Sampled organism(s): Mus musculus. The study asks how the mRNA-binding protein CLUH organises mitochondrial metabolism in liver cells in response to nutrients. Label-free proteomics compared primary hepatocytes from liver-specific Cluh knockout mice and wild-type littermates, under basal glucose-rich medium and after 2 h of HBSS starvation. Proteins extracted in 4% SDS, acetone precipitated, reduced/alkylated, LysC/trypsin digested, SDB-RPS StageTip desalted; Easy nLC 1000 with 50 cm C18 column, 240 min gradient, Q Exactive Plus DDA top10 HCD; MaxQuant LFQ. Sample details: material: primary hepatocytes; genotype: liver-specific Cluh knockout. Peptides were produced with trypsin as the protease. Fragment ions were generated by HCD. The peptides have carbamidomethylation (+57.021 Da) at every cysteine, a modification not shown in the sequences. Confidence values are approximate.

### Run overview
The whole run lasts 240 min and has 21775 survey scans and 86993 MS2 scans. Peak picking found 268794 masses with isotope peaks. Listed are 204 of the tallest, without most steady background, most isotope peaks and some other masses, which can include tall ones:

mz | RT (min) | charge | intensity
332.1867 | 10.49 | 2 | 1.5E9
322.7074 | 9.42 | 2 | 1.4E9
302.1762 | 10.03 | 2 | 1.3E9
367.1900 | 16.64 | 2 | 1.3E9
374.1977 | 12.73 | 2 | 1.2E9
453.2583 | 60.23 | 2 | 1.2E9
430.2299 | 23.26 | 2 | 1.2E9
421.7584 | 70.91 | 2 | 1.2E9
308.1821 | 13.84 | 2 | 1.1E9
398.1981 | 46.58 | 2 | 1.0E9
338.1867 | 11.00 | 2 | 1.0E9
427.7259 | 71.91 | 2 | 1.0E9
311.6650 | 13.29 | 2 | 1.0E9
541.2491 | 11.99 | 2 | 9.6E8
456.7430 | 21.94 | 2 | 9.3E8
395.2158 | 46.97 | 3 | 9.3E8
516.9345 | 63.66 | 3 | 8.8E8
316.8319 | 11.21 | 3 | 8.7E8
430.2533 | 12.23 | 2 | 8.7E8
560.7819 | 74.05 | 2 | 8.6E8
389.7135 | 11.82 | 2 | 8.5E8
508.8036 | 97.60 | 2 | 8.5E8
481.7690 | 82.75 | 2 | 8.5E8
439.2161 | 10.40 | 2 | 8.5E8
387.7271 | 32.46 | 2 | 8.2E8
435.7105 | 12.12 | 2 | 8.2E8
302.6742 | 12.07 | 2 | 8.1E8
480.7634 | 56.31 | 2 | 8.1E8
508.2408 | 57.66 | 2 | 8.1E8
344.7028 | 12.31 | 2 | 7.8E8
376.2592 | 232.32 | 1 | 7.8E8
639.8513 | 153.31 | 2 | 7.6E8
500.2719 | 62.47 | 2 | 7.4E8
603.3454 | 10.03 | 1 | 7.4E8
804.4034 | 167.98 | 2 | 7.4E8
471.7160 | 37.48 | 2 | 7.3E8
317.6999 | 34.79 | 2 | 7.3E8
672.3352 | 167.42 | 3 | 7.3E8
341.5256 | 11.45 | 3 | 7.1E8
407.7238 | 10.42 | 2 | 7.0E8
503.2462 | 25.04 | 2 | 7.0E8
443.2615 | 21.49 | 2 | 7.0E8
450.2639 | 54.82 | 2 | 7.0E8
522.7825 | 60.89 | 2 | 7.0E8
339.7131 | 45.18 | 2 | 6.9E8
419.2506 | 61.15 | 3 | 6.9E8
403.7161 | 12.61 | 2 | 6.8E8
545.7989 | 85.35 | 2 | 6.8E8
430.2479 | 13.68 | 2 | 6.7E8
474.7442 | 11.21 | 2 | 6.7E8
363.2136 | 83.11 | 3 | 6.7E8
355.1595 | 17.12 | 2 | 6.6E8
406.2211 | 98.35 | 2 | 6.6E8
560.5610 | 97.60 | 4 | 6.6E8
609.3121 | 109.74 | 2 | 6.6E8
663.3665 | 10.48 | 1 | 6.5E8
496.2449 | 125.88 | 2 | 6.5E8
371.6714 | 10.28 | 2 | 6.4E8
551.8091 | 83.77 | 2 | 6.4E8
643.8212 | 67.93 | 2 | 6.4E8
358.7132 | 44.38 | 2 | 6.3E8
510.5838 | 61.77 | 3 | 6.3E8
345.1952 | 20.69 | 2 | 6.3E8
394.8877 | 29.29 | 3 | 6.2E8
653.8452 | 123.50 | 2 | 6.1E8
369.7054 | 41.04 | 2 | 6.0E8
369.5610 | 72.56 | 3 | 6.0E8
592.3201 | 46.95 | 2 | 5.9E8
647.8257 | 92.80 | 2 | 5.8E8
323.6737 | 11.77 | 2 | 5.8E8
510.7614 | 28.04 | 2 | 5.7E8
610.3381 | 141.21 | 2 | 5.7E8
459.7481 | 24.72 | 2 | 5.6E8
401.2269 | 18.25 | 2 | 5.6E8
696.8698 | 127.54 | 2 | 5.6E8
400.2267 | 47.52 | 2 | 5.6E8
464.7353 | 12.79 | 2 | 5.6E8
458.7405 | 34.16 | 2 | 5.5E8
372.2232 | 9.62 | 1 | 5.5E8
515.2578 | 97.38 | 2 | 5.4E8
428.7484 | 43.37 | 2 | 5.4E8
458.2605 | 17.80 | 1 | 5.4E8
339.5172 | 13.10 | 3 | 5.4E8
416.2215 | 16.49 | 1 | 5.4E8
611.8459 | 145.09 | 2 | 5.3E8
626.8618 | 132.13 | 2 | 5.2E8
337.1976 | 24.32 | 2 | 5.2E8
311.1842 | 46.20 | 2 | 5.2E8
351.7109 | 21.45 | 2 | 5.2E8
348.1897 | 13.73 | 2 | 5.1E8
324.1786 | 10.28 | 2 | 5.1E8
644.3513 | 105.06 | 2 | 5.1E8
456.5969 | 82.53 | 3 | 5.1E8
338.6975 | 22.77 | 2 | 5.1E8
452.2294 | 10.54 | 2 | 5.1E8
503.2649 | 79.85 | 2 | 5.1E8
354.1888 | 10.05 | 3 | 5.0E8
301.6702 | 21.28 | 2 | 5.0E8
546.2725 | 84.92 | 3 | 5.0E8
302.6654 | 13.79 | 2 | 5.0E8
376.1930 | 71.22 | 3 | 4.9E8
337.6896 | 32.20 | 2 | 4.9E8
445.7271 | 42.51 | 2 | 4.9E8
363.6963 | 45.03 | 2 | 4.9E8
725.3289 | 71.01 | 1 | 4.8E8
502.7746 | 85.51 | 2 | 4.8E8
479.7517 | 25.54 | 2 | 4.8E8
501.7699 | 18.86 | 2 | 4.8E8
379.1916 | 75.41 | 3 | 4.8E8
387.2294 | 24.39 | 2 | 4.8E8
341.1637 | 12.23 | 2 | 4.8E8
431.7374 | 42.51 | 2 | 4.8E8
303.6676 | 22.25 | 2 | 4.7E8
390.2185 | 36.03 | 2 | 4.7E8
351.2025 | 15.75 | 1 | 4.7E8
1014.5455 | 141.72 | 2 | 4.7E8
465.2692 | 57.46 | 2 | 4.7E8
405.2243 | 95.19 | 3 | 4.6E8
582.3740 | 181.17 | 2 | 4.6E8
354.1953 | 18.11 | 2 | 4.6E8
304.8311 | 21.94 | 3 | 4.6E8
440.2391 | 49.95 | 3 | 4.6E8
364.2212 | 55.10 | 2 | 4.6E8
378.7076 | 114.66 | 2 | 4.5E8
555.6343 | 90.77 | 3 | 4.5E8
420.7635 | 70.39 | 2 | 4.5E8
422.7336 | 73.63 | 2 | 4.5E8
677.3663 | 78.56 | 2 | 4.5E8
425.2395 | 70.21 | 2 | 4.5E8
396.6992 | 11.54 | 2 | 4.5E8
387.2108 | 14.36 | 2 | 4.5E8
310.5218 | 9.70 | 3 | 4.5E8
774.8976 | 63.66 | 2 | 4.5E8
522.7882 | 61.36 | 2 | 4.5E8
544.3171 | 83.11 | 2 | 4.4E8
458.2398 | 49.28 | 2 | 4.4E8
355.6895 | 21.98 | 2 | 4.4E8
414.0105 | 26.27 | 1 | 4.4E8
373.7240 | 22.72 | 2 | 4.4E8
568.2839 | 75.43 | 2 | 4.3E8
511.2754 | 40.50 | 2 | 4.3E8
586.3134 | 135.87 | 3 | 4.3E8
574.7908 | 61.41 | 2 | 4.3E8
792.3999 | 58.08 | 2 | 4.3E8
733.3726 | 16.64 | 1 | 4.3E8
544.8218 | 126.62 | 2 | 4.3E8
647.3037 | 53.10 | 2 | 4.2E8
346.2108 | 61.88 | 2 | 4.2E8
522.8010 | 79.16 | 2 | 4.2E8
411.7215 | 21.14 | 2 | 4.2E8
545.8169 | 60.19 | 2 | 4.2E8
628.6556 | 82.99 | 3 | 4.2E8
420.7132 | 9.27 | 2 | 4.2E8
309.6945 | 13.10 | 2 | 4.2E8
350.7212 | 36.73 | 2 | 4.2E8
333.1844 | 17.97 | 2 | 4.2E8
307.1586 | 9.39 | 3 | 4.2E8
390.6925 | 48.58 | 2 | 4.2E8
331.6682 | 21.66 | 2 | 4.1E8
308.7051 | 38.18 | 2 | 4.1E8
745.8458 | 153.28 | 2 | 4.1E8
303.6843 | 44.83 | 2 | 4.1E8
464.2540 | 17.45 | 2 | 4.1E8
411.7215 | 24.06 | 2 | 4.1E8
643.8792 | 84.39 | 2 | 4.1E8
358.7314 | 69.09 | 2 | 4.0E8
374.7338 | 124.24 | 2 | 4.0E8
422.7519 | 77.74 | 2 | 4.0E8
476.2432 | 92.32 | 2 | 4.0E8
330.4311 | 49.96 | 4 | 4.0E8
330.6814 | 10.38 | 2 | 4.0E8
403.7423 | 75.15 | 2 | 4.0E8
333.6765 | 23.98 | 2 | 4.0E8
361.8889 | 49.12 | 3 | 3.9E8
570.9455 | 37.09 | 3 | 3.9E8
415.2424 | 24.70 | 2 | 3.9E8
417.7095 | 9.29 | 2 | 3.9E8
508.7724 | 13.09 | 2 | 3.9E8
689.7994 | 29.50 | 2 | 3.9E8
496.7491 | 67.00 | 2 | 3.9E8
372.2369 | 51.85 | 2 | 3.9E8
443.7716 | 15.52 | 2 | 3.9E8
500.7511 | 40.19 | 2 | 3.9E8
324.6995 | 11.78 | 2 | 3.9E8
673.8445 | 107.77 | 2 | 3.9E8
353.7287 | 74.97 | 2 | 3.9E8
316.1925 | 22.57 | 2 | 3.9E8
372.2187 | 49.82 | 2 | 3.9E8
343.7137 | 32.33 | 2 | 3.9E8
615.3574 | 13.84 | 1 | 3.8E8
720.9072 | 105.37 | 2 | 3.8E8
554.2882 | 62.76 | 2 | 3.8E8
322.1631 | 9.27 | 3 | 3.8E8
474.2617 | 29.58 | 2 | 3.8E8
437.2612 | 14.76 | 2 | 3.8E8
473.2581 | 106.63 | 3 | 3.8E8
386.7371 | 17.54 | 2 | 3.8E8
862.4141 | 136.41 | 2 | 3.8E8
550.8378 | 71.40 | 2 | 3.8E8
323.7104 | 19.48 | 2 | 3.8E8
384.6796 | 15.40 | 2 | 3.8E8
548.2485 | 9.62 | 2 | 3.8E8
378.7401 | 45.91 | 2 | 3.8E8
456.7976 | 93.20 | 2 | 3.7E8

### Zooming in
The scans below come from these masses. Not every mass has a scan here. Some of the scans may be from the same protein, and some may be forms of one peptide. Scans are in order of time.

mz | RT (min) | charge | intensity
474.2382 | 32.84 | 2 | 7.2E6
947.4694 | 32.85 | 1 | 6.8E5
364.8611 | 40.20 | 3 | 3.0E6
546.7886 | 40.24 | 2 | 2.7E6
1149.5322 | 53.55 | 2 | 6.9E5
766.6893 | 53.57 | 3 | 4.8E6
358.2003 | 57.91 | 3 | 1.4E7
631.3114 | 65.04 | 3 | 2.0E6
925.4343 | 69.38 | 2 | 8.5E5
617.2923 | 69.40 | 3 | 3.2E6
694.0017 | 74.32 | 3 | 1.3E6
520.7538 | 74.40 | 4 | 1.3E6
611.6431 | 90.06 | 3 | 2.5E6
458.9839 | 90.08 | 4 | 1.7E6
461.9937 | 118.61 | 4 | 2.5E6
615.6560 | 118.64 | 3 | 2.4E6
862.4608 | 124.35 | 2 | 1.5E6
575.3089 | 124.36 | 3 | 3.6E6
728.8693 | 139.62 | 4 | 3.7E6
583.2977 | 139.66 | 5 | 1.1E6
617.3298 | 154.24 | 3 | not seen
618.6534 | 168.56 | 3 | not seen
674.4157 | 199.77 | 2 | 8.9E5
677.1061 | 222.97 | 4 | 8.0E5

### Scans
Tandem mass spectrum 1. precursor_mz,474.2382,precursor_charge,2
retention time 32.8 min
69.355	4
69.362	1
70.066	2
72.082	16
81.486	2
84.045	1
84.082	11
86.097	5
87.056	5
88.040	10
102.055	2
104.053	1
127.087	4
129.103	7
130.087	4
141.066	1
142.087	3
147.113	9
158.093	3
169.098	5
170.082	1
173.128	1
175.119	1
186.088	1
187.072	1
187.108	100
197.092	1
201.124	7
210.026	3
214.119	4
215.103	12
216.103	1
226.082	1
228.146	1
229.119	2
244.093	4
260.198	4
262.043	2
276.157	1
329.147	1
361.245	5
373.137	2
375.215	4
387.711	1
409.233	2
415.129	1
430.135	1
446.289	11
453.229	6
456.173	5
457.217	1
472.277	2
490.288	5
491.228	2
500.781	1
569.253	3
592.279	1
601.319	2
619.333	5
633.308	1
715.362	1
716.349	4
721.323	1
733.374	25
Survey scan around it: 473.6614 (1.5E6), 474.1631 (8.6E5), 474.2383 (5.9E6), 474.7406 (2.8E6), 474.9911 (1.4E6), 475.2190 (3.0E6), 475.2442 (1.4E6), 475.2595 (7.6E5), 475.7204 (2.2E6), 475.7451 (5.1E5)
Peaks accounted for: 72.082 is imm. V, 84.045 is imm. E-H2O, 84.082 is imm. K-NH3, 86.097 is imm. L/I, 87.056 is imm. N, 88.040 is a1, 102.055 is imm. E, 129.103 is y1-H2O, 130.087 is y1-NH3, 147.113 is y1, 187.108 is a2, 197.092 is b2-H2O, 214.119 is internal-VN, 215.103 is b2, 226.082 is internal-NE-H2O, 244.093 is internal-NE, 260.198 is y2, 329.147 is b3, 361.245 is y3, 373.137 is internal-NEE, 472.277 is y4-H2O, 490.288 is y4, 601.319 is y5-H2O, 619.333 is y5, 715.362 is y6-H2O, 716.349 is y6-NH3, 733.374 is y6
Best hit: DVNEETIK
P(correct): 0.99
Close rivals: n/a

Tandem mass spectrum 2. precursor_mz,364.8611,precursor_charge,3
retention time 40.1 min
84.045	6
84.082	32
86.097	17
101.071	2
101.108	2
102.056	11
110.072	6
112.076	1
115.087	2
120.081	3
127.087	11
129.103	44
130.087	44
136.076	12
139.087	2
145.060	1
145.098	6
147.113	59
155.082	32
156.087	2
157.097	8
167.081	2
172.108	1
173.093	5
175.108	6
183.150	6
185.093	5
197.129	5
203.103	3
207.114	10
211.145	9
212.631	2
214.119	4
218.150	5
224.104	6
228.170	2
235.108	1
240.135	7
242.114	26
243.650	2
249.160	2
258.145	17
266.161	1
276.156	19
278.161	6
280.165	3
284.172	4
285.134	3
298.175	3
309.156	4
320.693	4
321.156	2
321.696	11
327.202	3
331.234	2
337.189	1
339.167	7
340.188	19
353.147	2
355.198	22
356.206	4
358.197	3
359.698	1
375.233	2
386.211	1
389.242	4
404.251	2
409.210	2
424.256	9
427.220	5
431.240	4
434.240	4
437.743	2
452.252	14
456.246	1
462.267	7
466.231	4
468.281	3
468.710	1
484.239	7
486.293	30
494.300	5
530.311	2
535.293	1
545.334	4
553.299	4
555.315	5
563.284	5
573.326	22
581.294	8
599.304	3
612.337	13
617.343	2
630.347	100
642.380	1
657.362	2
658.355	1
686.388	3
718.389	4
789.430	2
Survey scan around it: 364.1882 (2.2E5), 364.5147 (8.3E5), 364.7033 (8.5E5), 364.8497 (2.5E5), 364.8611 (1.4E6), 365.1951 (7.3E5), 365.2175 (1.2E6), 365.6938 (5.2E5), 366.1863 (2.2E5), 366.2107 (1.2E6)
Peaks accounted for: 84.082 is imm. K-NH3, 101.108 is imm. K, 110.072 is imm. H, 120.081 is imm. F, 129.103 is y1-H2O, 130.087 is y1-NH3, 147.113 is y1, 175.108 is a2, 185.093 is b2-H2O, 203.103 is b2, 266.161 is y2-H2O, 276.156 is a3, 284.172 is y2, 359.698 is y6²⁺, 386.211 is y7-H2O²⁺, 431.240 is y3, 530.311 is y4, 617.343 is y5, 718.389 is y6, 789.430 is y7
Best hit: TTTATSVFHK
P(correct): 0.99
Close rivals: n/a

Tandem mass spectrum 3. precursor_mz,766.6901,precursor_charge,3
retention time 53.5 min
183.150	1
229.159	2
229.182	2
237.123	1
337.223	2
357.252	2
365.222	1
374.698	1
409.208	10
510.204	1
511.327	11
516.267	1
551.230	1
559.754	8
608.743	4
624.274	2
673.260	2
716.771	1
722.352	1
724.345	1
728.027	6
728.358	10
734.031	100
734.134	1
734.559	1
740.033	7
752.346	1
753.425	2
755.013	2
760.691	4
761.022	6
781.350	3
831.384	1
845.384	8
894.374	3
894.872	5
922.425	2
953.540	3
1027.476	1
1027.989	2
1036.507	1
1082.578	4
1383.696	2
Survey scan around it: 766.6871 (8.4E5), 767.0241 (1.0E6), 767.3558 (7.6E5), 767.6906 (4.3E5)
Peaks accounted for: 357.252 is y3, 365.222 is internal-PGPI, 374.698 is b6²⁺, 409.208 is b7-H3PO4²⁺, 511.327 is y5, 516.267 is b4-NH3, 551.230 is b9²⁺, 559.754 is b10-H3PO4²⁺, 608.743 is b10²⁺, 624.274 is b11-H3PO4²⁺, 673.260 is b11²⁺, 716.771 is b12²⁺, 724.345 is b13-H3PO4²⁺, 734.031 is prec-H3PO4³⁺, 753.425 is y7, 760.691 is prec-H2O³⁺, 761.022 is prec-NH3³⁺, 781.350 is b14-H3PO4²⁺, 845.384 is b15-H3PO4²⁺, 894.374 is b15²⁺, 894.872 is b15²⁺ iso1, 922.425 is b17-H3PO4²⁺, 953.540 is y9, 1027.476 is b19-H3PO4²⁺, 1082.578 is y10, 1383.696 is y13
Best hit: GRYRSQS(ph)GEDESLNQPGPIK
P(correct): 0.90
Close rivals: GRYRS(ph)QSGEDESLNQPGPIK 0.10
Same sequence; the site is what is uncertain.

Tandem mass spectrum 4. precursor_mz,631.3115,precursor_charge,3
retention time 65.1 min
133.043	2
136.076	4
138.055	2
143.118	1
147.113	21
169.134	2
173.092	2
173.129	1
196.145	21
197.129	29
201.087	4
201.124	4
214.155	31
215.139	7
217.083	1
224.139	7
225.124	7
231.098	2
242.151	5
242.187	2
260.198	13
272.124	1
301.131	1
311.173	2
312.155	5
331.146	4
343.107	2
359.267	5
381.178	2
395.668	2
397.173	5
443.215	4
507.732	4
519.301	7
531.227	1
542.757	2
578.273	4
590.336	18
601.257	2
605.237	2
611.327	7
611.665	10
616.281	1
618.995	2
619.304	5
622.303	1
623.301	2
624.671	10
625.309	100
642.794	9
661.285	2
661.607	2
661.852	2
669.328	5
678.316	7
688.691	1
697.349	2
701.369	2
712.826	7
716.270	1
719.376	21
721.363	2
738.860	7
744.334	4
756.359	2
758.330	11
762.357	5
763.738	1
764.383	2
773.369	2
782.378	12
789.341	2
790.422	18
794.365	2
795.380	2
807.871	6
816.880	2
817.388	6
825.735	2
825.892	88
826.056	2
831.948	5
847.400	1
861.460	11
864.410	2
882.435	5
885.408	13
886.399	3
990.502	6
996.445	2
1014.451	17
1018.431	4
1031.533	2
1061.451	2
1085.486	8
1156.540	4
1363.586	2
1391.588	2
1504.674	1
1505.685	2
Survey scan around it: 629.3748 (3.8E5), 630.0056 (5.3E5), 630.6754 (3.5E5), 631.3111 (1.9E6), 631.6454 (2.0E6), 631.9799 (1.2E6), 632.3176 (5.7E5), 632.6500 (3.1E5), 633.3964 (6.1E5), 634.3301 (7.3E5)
Peaks accounted for: 133.043 is imm. C(cam), 147.113 is y1, 173.092 is internal-EA-CO, 173.129 is internal-IS-CO, 201.087 is internal-EA, 201.124 is internal-IS, 214.155 is a2, 217.083 is internal-SE, 224.139 is b2-H2O, 225.124 is b2-NH3, 242.151 is b2, 242.187 is y2-H2O, 260.198 is y2, 272.124 is internal-EAA, 311.173 is b3-H2O, 312.155 is b3-NH3, 331.146 is internal-ACV, 359.267 is y3, 443.215 is b8-NH3²⁺, 507.732 is b9-NH3²⁺, 519.301 is y4, 542.757 is b10-H2O²⁺, 578.273 is b11-H2O²⁺, 590.336 is y5, 625.309 is prec-H2O³⁺, 642.794 is b12-H2O²⁺, 669.328 is b6-NH3, 678.316 is b13-H2O²⁺, 701.369 is y6-H2O, 719.376 is y6, 738.860 is y13²⁺, 756.359 is b7-NH3, 758.330 is b14-H2O²⁺, 773.369 is y14-H2O²⁺, 782.378 is y14²⁺, 790.422 is y7, 807.871 is b15-H2O²⁺, 816.880 is b15²⁺, 817.388 is y15-NH3²⁺, 825.892 is y15²⁺, 861.460 is y8, 864.410 is b16-H2O²⁺, 882.435 is y16²⁺, 885.408 is b8-NH3, 990.502 is y9, 1014.451 is b9-NH3, 1085.486 is b10-NH3, 1156.540 is b11-NH3
Best hit: QISSNRSEEAAEACVLK
P(correct): 0.99
Close rivals: n/a

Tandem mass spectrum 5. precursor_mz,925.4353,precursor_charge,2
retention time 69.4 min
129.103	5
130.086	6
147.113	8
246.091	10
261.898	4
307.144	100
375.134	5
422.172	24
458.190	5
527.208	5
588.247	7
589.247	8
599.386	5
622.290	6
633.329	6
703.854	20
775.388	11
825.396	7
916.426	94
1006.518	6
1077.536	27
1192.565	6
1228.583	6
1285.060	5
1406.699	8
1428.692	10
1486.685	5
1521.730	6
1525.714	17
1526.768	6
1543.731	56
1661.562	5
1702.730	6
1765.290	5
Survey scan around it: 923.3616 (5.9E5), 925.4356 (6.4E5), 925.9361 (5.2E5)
Peaks accounted for: 129.103 is y1-H2O, 130.086 is y1-NH3, 147.113 is y1, 307.144 is y2, 375.134 is internal-VDC, 422.172 is y3, 527.208 is b5-H2O, 622.290 is y5, 703.854 is y12²⁺, 825.396 is y14²⁺, 916.426 is prec-H2O²⁺, 1077.536 is y9, 1192.565 is y10, 1228.583 is b11, 1406.699 is y12, 1428.692 is b13, 1521.730 is y13, 1525.714 is b14-H2O, 1543.731 is b14
Best hit: EAQDTLDARVETVDCK
P(correct): 0.99
Close rivals: n/a

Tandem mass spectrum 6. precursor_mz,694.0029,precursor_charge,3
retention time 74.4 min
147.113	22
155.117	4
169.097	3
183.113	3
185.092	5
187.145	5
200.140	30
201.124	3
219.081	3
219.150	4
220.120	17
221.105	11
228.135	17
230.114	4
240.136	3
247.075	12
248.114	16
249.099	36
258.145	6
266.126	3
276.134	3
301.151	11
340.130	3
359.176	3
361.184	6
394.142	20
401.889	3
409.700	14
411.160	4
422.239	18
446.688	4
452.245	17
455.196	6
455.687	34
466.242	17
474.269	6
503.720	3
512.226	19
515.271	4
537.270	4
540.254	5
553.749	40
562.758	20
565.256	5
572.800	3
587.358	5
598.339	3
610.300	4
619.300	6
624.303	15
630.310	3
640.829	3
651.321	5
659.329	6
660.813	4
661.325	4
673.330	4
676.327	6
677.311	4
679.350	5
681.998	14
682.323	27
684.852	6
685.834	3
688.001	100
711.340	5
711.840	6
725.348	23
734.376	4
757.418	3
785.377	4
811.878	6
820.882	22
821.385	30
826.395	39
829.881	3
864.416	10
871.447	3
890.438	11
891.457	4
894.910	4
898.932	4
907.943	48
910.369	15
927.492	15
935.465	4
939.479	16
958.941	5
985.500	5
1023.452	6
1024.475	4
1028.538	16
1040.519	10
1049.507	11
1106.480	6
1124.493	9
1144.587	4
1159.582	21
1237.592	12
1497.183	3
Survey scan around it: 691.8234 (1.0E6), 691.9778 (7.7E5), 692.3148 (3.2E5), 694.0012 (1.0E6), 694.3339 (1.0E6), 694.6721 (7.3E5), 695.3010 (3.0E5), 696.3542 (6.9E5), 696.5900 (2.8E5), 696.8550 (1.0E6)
Peaks accounted for: 147.113 is y1, 248.114 is b2-H2O, 249.099 is b2-NH3, 258.145 is y2-NH3, 266.126 is b2, 276.134 is internal-FQ, 422.239 is y3, 455.196 is b8-H2O²⁺, 455.687 is b8-NH3²⁺, 512.226 is b9-NH3²⁺, 537.270 is y4, 562.758 is b10-NH3²⁺, 619.300 is b11-NH3²⁺, 624.303 is y5, 651.321 is y17³⁺, 688.001 is prec-H2O³⁺, 725.348 is y6, 820.882 is b15-H2O²⁺, 821.385 is b15-NH3²⁺, 826.395 is y7, 829.881 is b15²⁺, 864.416 is y15²⁺, 894.910 is b16-NH3²⁺, 898.932 is y16-H2O²⁺, 907.943 is y16²⁺, 910.369 is b8-NH3, 939.479 is y8, 958.941 is b17-NH3²⁺, 1023.452 is b9-NH3, 1040.519 is y9, 1124.493 is b10-NH3, 1237.592 is b11-NH3
Best hit: QHSSSREDLTLTTSDFQK
P(correct): 0.99
Close rivals: n/a

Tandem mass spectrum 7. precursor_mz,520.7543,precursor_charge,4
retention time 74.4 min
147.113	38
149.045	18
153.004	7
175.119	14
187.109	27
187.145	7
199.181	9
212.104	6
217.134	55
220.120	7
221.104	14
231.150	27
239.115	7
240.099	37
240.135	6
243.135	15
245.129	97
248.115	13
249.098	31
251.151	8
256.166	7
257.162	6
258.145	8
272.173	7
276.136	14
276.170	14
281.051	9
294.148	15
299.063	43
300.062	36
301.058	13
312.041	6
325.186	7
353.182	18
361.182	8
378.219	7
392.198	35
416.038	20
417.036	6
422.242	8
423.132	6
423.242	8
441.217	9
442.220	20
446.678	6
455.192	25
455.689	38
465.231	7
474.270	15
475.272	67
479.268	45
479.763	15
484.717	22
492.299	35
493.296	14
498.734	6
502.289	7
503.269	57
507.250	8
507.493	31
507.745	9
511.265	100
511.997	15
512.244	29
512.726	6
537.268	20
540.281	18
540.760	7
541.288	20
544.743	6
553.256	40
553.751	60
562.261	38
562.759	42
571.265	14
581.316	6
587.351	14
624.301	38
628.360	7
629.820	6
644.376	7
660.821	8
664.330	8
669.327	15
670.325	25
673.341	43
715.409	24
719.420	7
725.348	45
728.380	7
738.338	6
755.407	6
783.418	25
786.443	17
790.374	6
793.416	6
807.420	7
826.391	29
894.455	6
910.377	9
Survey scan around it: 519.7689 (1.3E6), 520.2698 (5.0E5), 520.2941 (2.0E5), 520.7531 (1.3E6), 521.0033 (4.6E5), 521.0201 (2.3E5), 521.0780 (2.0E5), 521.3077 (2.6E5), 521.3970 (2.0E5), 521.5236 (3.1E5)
The same neutral mass as scan 6, at another charge and at about the same time. The peaks in common include scan 6's y1, y3, y4, y5, y6 and y7.
Peaks accounted for: 147.113 is y1, 248.115 is b2-H2O, 249.098 is b2-NH3, 257.162 is y2-H2O, 258.145 is y2-NH3, 422.242 is y3, 455.192 is b8-H2O²⁺, 455.689 is b8-NH3²⁺, 537.268 is y4, 562.261 is b10-H2O²⁺, 562.759 is b10-NH3²⁺, 571.265 is b10²⁺, 624.301 is y5, 669.327 is b12-H2O²⁺, 725.348 is y6, 826.391 is y7
Best hit: QHSSSREDLTLTTSDFQK
P(correct): 0.90
Close rivals: n/a

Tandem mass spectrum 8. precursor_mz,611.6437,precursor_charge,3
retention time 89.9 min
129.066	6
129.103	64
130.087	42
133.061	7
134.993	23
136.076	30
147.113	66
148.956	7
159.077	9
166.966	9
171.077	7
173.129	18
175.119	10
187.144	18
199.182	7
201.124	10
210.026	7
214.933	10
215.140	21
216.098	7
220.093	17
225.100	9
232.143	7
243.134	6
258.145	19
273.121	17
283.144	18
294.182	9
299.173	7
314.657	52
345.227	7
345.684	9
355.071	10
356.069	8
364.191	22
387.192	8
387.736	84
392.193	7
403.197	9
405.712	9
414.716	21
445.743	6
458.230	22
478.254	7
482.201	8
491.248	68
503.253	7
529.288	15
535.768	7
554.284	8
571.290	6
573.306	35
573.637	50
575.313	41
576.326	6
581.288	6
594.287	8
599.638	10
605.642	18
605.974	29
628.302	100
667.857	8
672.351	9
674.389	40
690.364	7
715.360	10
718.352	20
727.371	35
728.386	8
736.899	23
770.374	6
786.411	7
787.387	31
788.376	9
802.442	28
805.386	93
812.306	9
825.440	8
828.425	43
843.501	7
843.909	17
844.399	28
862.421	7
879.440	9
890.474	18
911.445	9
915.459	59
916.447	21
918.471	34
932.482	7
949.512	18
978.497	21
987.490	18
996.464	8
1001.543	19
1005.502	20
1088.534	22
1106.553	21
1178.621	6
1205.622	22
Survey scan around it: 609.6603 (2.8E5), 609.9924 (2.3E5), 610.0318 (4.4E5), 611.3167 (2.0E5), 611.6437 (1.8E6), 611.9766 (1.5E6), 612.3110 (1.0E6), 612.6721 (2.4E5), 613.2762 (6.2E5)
Peaks accounted for: 129.103 is y1-H2O, 130.087 is y1-NH3, 147.113 is y1, 173.129 is internal-SL-CO, 201.124 is internal-SL, 216.098 is internal-SQ, 225.100 is internal-HS, 258.145 is a3, 314.657 is y5²⁺, 364.191 is y6²⁺, 387.192 is y3-NH3, 403.197 is b7²⁺, 405.712 is y7-H2O²⁺, 414.716 is y7²⁺, 458.230 is y8²⁺, 482.201 is internal-HSQE, 491.248 is y4, 503.253 is b9²⁺, 571.290 is b5, 573.306 is y15³⁺, 573.637 is y15³⁺ iso1, 605.642 is prec-H2O³⁺, 605.974 is prec-NH3³⁺, 628.302 is y5, 690.364 is a6, 715.360 is b13²⁺, 718.352 is b6, 727.371 is y6, 805.386 is b7, 828.425 is y7, 843.909 is b15²⁺, 890.474 is a8, 915.459 is y8, 918.471 is b8, 987.490 is b9-H2O, 1005.502 is b9, 1088.534 is b10-H2O, 1106.553 is b10, 1205.622 is b11
Best hit: DGLREFSLSTVHSQEK
P(correct): 0.99
Close rivals: n/a

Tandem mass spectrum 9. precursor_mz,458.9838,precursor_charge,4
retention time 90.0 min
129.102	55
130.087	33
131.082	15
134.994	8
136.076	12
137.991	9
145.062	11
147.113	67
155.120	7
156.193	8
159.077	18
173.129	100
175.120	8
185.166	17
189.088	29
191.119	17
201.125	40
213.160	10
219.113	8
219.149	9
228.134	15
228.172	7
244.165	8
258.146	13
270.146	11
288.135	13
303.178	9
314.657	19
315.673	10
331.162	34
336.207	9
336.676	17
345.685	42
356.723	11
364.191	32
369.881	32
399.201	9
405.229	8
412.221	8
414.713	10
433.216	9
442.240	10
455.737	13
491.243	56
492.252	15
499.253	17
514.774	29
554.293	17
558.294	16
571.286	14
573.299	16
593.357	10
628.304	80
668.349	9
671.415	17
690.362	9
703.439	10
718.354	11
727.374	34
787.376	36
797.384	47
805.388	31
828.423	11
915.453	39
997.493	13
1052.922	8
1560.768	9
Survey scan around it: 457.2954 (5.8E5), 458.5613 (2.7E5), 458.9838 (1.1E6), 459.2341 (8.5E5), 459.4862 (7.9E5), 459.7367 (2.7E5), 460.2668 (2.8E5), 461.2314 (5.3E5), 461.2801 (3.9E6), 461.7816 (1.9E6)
Same neutral mass as scan 8, at another charge and at about the same time. Recurring here: scan 8's y5, y5²⁺, y6, y6²⁺, y7, y7²⁺, y8 and y15³⁺.
Peaks accounted for: 129.102 is y1-H2O, 130.087 is y1-NH3, 145.062 is a2, 147.113 is y1, 173.129 is internal-SL-CO, 189.088 is internal-ST, 201.125 is internal-SL, 258.146 is a3, 314.657 is y5²⁺, 364.191 is y6²⁺, 414.713 is y7²⁺, 442.240 is b4, 491.243 is y4, 514.774 is y9²⁺, 554.293 is y14³⁺, 558.294 is y10²⁺, 571.286 is b5, 573.299 is y15³⁺, 628.304 is y5, 690.362 is a6, 718.354 is b6, 727.374 is y6, 787.376 is b7-H2O, 805.388 is b7, 828.423 is y7, 915.453 is y8
Best hit: DGLREFSLSTVHSQEK
P(correct): 0.99
Close rivals: n/a

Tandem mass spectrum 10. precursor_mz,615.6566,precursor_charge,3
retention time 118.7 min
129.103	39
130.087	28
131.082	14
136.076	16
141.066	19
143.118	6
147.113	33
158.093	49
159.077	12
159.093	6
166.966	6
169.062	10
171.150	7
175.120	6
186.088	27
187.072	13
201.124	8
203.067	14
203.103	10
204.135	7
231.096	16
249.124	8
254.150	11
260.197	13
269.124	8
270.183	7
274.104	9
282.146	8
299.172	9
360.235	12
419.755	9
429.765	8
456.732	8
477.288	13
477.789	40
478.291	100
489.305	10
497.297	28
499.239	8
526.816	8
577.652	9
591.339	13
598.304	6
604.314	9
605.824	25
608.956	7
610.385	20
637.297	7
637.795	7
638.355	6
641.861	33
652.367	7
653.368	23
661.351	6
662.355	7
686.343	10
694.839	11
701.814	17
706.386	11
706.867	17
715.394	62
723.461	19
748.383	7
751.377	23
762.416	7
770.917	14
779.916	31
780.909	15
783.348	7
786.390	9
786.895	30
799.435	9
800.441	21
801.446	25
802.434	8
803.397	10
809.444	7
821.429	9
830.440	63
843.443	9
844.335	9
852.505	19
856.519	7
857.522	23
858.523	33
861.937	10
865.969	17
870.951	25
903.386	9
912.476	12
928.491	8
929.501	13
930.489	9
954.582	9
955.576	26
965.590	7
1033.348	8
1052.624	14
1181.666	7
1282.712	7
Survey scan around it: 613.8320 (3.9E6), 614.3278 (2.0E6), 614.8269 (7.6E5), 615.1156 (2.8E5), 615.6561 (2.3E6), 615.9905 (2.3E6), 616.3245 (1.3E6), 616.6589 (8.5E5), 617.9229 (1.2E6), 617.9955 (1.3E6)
Peaks accounted for: 129.103 is y1-H2O, 130.087 is y1-NH3, 147.113 is y1, 158.093 is a2, 169.062 is b2-NH3, 186.088 is b2, 204.135 is y2, 269.124 is b3-H2O, 360.235 is y3, 497.297 is y4, 526.816 is y9²⁺, 591.339 is y10²⁺, 610.385 is y5, 641.861 is y11²⁺, 706.386 is y12-H2O²⁺, 715.394 is y12²⁺, 723.461 is y6, 770.917 is y13-H2O²⁺, 779.916 is y13²⁺, 830.440 is y14²⁺, 852.505 is y7, 965.590 is y8, 1052.624 is y9, 1181.666 is y10, 1282.712 is y11
Best hit: NATEFTESLELLHRGK
P(correct): 0.99
Close rivals: n/a

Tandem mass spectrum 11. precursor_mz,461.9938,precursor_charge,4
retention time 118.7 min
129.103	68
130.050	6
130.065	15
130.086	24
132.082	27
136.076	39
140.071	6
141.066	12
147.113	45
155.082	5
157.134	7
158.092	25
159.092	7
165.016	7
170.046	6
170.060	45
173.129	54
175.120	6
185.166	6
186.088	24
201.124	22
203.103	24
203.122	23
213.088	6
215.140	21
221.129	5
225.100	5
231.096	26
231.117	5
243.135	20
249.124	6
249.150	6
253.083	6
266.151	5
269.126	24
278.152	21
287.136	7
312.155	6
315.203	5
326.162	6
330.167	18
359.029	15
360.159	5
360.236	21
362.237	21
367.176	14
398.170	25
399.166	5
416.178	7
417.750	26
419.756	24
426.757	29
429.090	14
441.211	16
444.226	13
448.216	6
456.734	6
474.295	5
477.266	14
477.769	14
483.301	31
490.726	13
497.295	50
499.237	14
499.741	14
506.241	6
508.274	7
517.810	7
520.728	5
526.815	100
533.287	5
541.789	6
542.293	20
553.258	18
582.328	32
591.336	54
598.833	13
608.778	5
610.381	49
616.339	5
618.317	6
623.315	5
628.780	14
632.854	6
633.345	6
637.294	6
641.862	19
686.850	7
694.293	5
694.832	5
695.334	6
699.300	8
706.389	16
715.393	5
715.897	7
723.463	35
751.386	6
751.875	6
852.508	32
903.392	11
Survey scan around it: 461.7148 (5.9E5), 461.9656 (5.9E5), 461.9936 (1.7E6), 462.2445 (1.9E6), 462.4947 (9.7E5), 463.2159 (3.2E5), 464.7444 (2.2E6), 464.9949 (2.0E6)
The same neutral mass as scan 10, at another charge and at about the same time. Shared peaks include scan 10's y4, y5, y6, y7, y9²⁺, y10²⁺, y11²⁺ and y12²⁺.
Peaks accounted for: 129.103 is y1-H2O, 130.086 is y1-NH3, 147.113 is y1, 158.092 is a2, 173.129 is internal-SL-CO, 186.088 is b2, 201.124 is internal-SL, 203.103 is internal-TE-CO, 213.088 is internal-TE-H2O, 215.140 is internal-LE-CO, 221.129 is internal-FT-CO, 231.096 is internal-TE, 243.135 is internal-LE, 249.124 is internal-FT, 249.150 is y4²⁺, 269.126 is b3-H2O, 287.136 is b3, 312.155 is internal-ESL-H2O, 330.167 is internal-ESL, 360.236 is y3, 362.237 is y6²⁺, 398.170 is b4-H2O, 416.178 is b4, 417.750 is y7-H2O²⁺, 426.757 is y7²⁺, 474.295 is y8-H2O²⁺, 477.266 is y12³⁺, 483.301 is y8²⁺, 497.295 is y4, 517.810 is y9-H2O²⁺, 526.815 is y9²⁺, 582.328 is y10-H2O²⁺, 591.336 is y10²⁺, 610.381 is y5, 632.854 is y11-H2O²⁺, 633.345 is y11-NH3²⁺, 641.862 is y11²⁺, 706.389 is y12-H2O²⁺, 715.393 is y12²⁺, 715.897 is y12²⁺ iso1, 723.463 is y6, 852.508 is y7
Best hit: NATEFTESLELLHRGK
P(correct): 0.99
Close rivals: n/a

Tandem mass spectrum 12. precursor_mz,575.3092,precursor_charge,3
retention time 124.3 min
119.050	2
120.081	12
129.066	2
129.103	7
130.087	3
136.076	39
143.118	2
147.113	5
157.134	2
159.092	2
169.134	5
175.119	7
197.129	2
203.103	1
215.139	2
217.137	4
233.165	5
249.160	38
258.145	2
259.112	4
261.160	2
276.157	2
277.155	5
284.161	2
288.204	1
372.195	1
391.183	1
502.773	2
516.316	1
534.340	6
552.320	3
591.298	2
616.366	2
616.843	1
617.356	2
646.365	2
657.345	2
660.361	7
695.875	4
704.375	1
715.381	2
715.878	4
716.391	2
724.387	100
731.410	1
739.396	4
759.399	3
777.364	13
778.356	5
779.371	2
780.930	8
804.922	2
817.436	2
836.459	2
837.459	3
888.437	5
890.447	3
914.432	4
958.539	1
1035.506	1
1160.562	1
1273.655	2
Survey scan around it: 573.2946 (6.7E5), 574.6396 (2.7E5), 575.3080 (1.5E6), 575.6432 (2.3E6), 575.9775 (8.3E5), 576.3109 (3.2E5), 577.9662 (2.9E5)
Peaks accounted for: 120.081 is imm. F, 129.066 is internal-GA, 136.076 is imm. Y, 175.119 is y1, 233.165 is internal-FI-CO, 249.160 is a2, 261.160 is internal-FI, 277.155 is b2, 288.204 is y2, 534.340 is y4, 552.320 is y9²⁺, 616.843 is y10²⁺, 660.361 is y11²⁺, 695.875 is y12²⁺, 715.381 is y13-H2O²⁺, 715.878 is y13-NH3²⁺, 724.387 is y13²⁺, 780.930 is y14²⁺
Best hit: YIGASEQAVRDVFIR
P(correct): 0.99
Close rivals: n/a

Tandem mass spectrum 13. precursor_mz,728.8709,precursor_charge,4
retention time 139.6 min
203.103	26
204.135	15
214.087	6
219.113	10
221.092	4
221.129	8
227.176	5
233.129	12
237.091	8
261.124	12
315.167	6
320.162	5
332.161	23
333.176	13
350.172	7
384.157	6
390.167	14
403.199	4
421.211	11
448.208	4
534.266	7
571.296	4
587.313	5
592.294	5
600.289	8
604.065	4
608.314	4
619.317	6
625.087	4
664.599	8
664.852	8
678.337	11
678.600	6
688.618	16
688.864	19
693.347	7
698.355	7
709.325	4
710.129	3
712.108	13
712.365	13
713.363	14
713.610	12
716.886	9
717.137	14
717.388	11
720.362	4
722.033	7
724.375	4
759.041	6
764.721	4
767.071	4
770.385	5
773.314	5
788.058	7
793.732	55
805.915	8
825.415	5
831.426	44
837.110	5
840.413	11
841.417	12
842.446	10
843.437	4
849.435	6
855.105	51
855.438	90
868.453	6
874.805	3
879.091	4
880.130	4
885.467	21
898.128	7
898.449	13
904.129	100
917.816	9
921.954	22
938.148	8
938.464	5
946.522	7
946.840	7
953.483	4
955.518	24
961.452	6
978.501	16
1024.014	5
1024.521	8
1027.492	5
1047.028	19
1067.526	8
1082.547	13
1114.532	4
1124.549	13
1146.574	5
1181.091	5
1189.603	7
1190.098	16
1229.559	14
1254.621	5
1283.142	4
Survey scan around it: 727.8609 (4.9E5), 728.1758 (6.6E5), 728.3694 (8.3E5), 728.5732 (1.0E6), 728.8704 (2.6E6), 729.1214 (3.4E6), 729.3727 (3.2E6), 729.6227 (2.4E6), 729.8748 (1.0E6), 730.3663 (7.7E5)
Peaks accounted for: 203.103 is b2, 204.135 is y2, 219.113 is internal-FA, 315.167 is y3-H2O, 320.162 is internal-TFA, 332.161 is b3-H2O, 333.176 is y3, 350.172 is b3, 403.199 is b4-H2O, 421.211 is b4, 448.208 is y4, 571.296 is y16³⁺, 678.337 is y12²⁺, 698.355 is y19³⁺, 722.033 is y20³⁺, 724.375 is prec-H2O⁴⁺, 764.721 is y21³⁺, 770.385 is y14²⁺, 793.732 is y22³⁺, 805.915 is y15²⁺, 831.426 is y23³⁺, 855.105 is y24³⁺, 855.438 is y24³⁺ iso1, 904.129 is y25³⁺, 921.954 is y17²⁺, 961.452 is y9, 978.501 is y18²⁺, 1047.028 is y19²⁺, 1082.547 is y20²⁺, 1146.574 is y21²⁺, 1181.091 is y22-H2O²⁺, 1190.098 is y22²⁺
Best hit: TTFAISQAHLMTALAHTRPSISEDEGK
P(correct): 0.99
Close rivals: n/a

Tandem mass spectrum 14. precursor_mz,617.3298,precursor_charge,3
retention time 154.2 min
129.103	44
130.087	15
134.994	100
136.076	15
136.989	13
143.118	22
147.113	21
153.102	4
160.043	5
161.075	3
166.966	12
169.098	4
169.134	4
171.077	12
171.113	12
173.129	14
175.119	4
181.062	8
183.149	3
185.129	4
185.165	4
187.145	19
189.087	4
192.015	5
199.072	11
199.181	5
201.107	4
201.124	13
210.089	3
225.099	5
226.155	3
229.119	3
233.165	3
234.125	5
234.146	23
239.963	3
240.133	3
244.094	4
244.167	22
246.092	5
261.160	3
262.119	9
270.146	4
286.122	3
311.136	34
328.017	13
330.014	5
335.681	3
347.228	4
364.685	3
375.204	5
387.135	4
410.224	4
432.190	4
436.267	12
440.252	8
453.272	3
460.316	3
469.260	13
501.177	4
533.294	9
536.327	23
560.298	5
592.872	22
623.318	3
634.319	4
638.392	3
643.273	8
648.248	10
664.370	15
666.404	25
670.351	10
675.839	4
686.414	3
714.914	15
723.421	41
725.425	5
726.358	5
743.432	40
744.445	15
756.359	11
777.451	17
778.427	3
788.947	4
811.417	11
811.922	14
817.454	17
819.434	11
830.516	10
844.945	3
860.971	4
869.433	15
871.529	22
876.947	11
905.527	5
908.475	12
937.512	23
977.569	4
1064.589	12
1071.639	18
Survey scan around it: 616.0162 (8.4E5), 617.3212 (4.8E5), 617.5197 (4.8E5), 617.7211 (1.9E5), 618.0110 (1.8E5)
Peaks accounted for: 129.103 is y1-H2O, 130.087 is y1-NH3, 147.113 is y1, 189.087 is a2, 199.072 is b2-H2O, 234.146 is y2, 347.228 is y3, 375.204 is internal-NFI, 387.135 is b4-H2O, 436.267 is y8²⁺, 453.272 is internal-PELL, 460.316 is y4, 501.177 is b5-H2O, 536.327 is y10²⁺, 592.872 is y11²⁺, 648.248 is b6-H2O, 666.404 is y12²⁺, 686.414 is y6, 714.914 is y13-NH3²⁺, 723.421 is y13²⁺, 725.425 is y7-H2O, 743.432 is y7, 788.947 is y14²⁺, 817.454 is y15²⁺, 860.971 is y16²⁺, 871.529 is y8, 1071.639 is y10
Best hit: ESGMNFISIKGPELLSK
P(correct): 0.99
Close rivals: n/a

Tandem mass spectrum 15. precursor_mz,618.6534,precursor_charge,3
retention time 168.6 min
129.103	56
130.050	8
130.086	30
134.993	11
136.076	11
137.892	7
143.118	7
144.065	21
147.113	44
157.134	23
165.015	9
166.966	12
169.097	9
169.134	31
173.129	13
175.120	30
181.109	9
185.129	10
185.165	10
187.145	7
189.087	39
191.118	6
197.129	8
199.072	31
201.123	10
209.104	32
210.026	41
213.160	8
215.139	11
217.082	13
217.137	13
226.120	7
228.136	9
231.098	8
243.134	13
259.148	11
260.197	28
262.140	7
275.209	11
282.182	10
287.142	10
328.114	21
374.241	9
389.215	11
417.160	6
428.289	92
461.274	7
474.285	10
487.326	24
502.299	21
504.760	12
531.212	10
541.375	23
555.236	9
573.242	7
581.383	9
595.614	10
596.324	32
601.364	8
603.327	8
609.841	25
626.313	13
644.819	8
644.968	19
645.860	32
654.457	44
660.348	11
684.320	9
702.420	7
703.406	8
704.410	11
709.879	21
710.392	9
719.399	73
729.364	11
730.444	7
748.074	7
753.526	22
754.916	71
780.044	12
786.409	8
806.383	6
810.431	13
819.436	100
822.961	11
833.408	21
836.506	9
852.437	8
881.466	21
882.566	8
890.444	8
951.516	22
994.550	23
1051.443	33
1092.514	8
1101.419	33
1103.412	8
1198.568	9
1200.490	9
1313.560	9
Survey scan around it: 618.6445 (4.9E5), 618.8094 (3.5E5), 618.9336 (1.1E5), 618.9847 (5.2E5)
Peaks accounted for: 175.120 is y1, 189.087 is a2, 199.072 is b2-H2O, 217.082 is b2, 328.114 is b3-H2O, 389.215 is y3, 417.160 is b4, 461.274 is internal-FTVL, 474.285 is internal-FVAR, 502.299 is y4, 596.324 is y10²⁺, 601.364 is y5, 645.860 is y11²⁺, 702.420 is y6, 710.392 is y12-H2O²⁺, 719.399 is y12²⁺, 754.916 is y13²⁺, 810.431 is y14-H2O²⁺, 819.436 is y14²⁺, 890.444 is b8
Best hit: DTEAFVARDFTVLVDR
P(correct): 0.99
Close rivals: n/a

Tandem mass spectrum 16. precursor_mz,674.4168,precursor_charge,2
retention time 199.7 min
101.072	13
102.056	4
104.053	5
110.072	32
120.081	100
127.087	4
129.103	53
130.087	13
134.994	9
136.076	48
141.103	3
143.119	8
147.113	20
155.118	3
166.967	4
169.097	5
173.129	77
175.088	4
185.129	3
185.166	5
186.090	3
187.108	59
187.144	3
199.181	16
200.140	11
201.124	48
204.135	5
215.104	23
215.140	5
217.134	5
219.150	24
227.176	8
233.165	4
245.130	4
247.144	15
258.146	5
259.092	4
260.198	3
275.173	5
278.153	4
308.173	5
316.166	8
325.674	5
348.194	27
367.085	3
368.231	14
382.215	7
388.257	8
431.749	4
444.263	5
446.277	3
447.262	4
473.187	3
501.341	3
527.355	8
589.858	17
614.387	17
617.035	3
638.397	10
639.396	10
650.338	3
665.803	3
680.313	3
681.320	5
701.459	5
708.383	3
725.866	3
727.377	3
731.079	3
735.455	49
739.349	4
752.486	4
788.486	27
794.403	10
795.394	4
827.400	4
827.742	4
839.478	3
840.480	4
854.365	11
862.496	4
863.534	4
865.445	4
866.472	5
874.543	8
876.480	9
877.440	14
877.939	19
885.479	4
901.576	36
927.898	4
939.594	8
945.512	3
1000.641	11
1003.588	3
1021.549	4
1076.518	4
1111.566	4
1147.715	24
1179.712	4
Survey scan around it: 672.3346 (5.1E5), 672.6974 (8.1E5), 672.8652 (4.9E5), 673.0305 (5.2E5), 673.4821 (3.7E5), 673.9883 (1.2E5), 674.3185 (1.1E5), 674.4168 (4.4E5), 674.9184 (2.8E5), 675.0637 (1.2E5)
Peaks accounted for: 101.072 is imm. Q, 120.081 is imm. F, 129.103 is y1-H2O, 130.087 is y1-NH3, 147.113 is y1, 173.129 is a2, 201.124 is b2, 258.146 is y2-NH3, 275.173 is y2, 348.194 is b3, 388.257 is y3, 447.262 is b4, 501.341 is y4, 701.459 is y6, 788.486 is y7, 901.576 is y8, 1000.641 is y9, 1147.715 is y10
Best hit: TVFVLSSILLQK
P(correct): 0.99
Close rivals: n/a
Likely also present: DVEEFLSPLLGK/2 at m/z 673.87, with 204.135 is y2, 215.104 is b2, 473.187 is b4, 527.355 is y5, 614.387 is y6, 874.543 is y8, 1003.588 is y9

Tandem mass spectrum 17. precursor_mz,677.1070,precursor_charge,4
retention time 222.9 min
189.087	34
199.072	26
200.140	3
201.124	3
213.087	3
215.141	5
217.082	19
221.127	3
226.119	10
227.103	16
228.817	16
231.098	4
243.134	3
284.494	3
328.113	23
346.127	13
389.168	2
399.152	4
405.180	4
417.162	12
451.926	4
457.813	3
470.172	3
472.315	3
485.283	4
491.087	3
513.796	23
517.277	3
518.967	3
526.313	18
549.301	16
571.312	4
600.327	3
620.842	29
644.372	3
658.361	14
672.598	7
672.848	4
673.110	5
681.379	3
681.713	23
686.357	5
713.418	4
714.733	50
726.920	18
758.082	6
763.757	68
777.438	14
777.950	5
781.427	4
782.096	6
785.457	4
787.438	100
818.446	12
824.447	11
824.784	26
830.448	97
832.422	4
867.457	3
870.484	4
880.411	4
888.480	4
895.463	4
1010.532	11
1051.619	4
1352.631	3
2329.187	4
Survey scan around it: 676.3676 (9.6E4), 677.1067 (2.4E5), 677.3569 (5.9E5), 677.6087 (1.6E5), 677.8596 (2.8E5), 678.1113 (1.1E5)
Peaks accounted for: 189.087 is a2, 199.072 is b2-H2O, 201.124 is internal-TV, 213.087 is internal-TE-H2O, 217.082 is b2, 231.098 is internal-TE, 328.113 is b3-H2O, 346.127 is b3, 389.168 is a4, 399.152 is b4-H2O, 417.162 is b4, 451.926 is y12³⁺, 513.796 is y9²⁺, 549.301 is y5, 571.312 is y10²⁺, 620.842 is y11²⁺, 672.598 is prec-H2O⁴⁺, 672.848 is prec-NH3⁴⁺, 681.713 is y18³⁺, 686.357 is y6, 714.733 is y19³⁺, 726.920 is y13²⁺, 763.757 is y20³⁺, 777.438 is y14²⁺, 781.427 is y7-H2O, 787.438 is y21³⁺, 830.448 is y22³⁺, 870.484 is y8, 1010.532 is b18²⁺
Best hit: DTEAFVARDFTVLVDRAIHSSLSR
P(correct): 0.99
Close rivals: n/a

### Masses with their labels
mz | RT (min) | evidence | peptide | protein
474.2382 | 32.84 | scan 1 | DVNEETIK | Pex1
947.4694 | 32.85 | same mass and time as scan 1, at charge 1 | DVNEETIK | Pex1
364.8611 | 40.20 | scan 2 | TTTATSVFHK | Pex1
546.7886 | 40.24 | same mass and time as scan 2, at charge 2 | TTTATSVFHK | Pex1
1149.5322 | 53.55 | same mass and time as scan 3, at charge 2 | GRYRSQS(ph)GEDESLNQPGPIK (site uncertain) | Pex1
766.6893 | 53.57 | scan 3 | GRYRSQS(ph)GEDESLNQPGPIK (site uncertain) | Pex1
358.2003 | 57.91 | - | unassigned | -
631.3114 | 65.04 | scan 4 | QISSNRSEEAAEACVLK | Pex1
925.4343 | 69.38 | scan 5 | EAQDTLDARVETVDCK | Pex1
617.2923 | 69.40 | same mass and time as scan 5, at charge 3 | EAQDTLDARVETVDCK | Pex1
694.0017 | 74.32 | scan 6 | QHSSSREDLTLTTSDFQK | Pex1
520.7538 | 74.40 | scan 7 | QHSSSREDLTLTTSDFQK | Pex1
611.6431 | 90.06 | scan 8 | DGLREFSLSTVHSQEK | Pex1
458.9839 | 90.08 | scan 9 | DGLREFSLSTVHSQEK | Pex1
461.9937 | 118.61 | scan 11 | NATEFTESLELLHRGK | Pex1
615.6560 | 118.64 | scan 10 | NATEFTESLELLHRGK | Pex1
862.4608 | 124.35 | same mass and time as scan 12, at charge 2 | YIGASEQAVRDVFIR | Pex1
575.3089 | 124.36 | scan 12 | YIGASEQAVRDVFIR | Pex1
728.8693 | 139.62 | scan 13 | TTFAISQAHLMTALAHTRPSISEDEGK | Pex1
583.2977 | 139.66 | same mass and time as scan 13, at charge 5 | TTFAISQAHLMTALAHTRPSISEDEGK | Pex1
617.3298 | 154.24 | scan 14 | ESGMNFISIKGPELLSK | Pex1
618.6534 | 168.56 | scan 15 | DTEAFVARDFTVLVDR | Pex1
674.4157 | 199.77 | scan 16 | TVFVLSSILLQK | Pex1
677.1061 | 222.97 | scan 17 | DTEAFVARDFTVLVDRAIHSSLSR | Pex1

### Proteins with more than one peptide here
- Scans 1, 2, 3, 4, 5, 6, 7, 8, 9, 10, 11, 12, 13, 14, 15, 16 and 17: 14 peptides of Peroxisomal ATPase PEX1 (Pex1, Q5BL07). These scans cover residues 298-307, 368-384, 395-410, 455-462, 493-508, 515-526, 616-631, 776-817, 898-929 and 1206-1252 of its 1284 residues.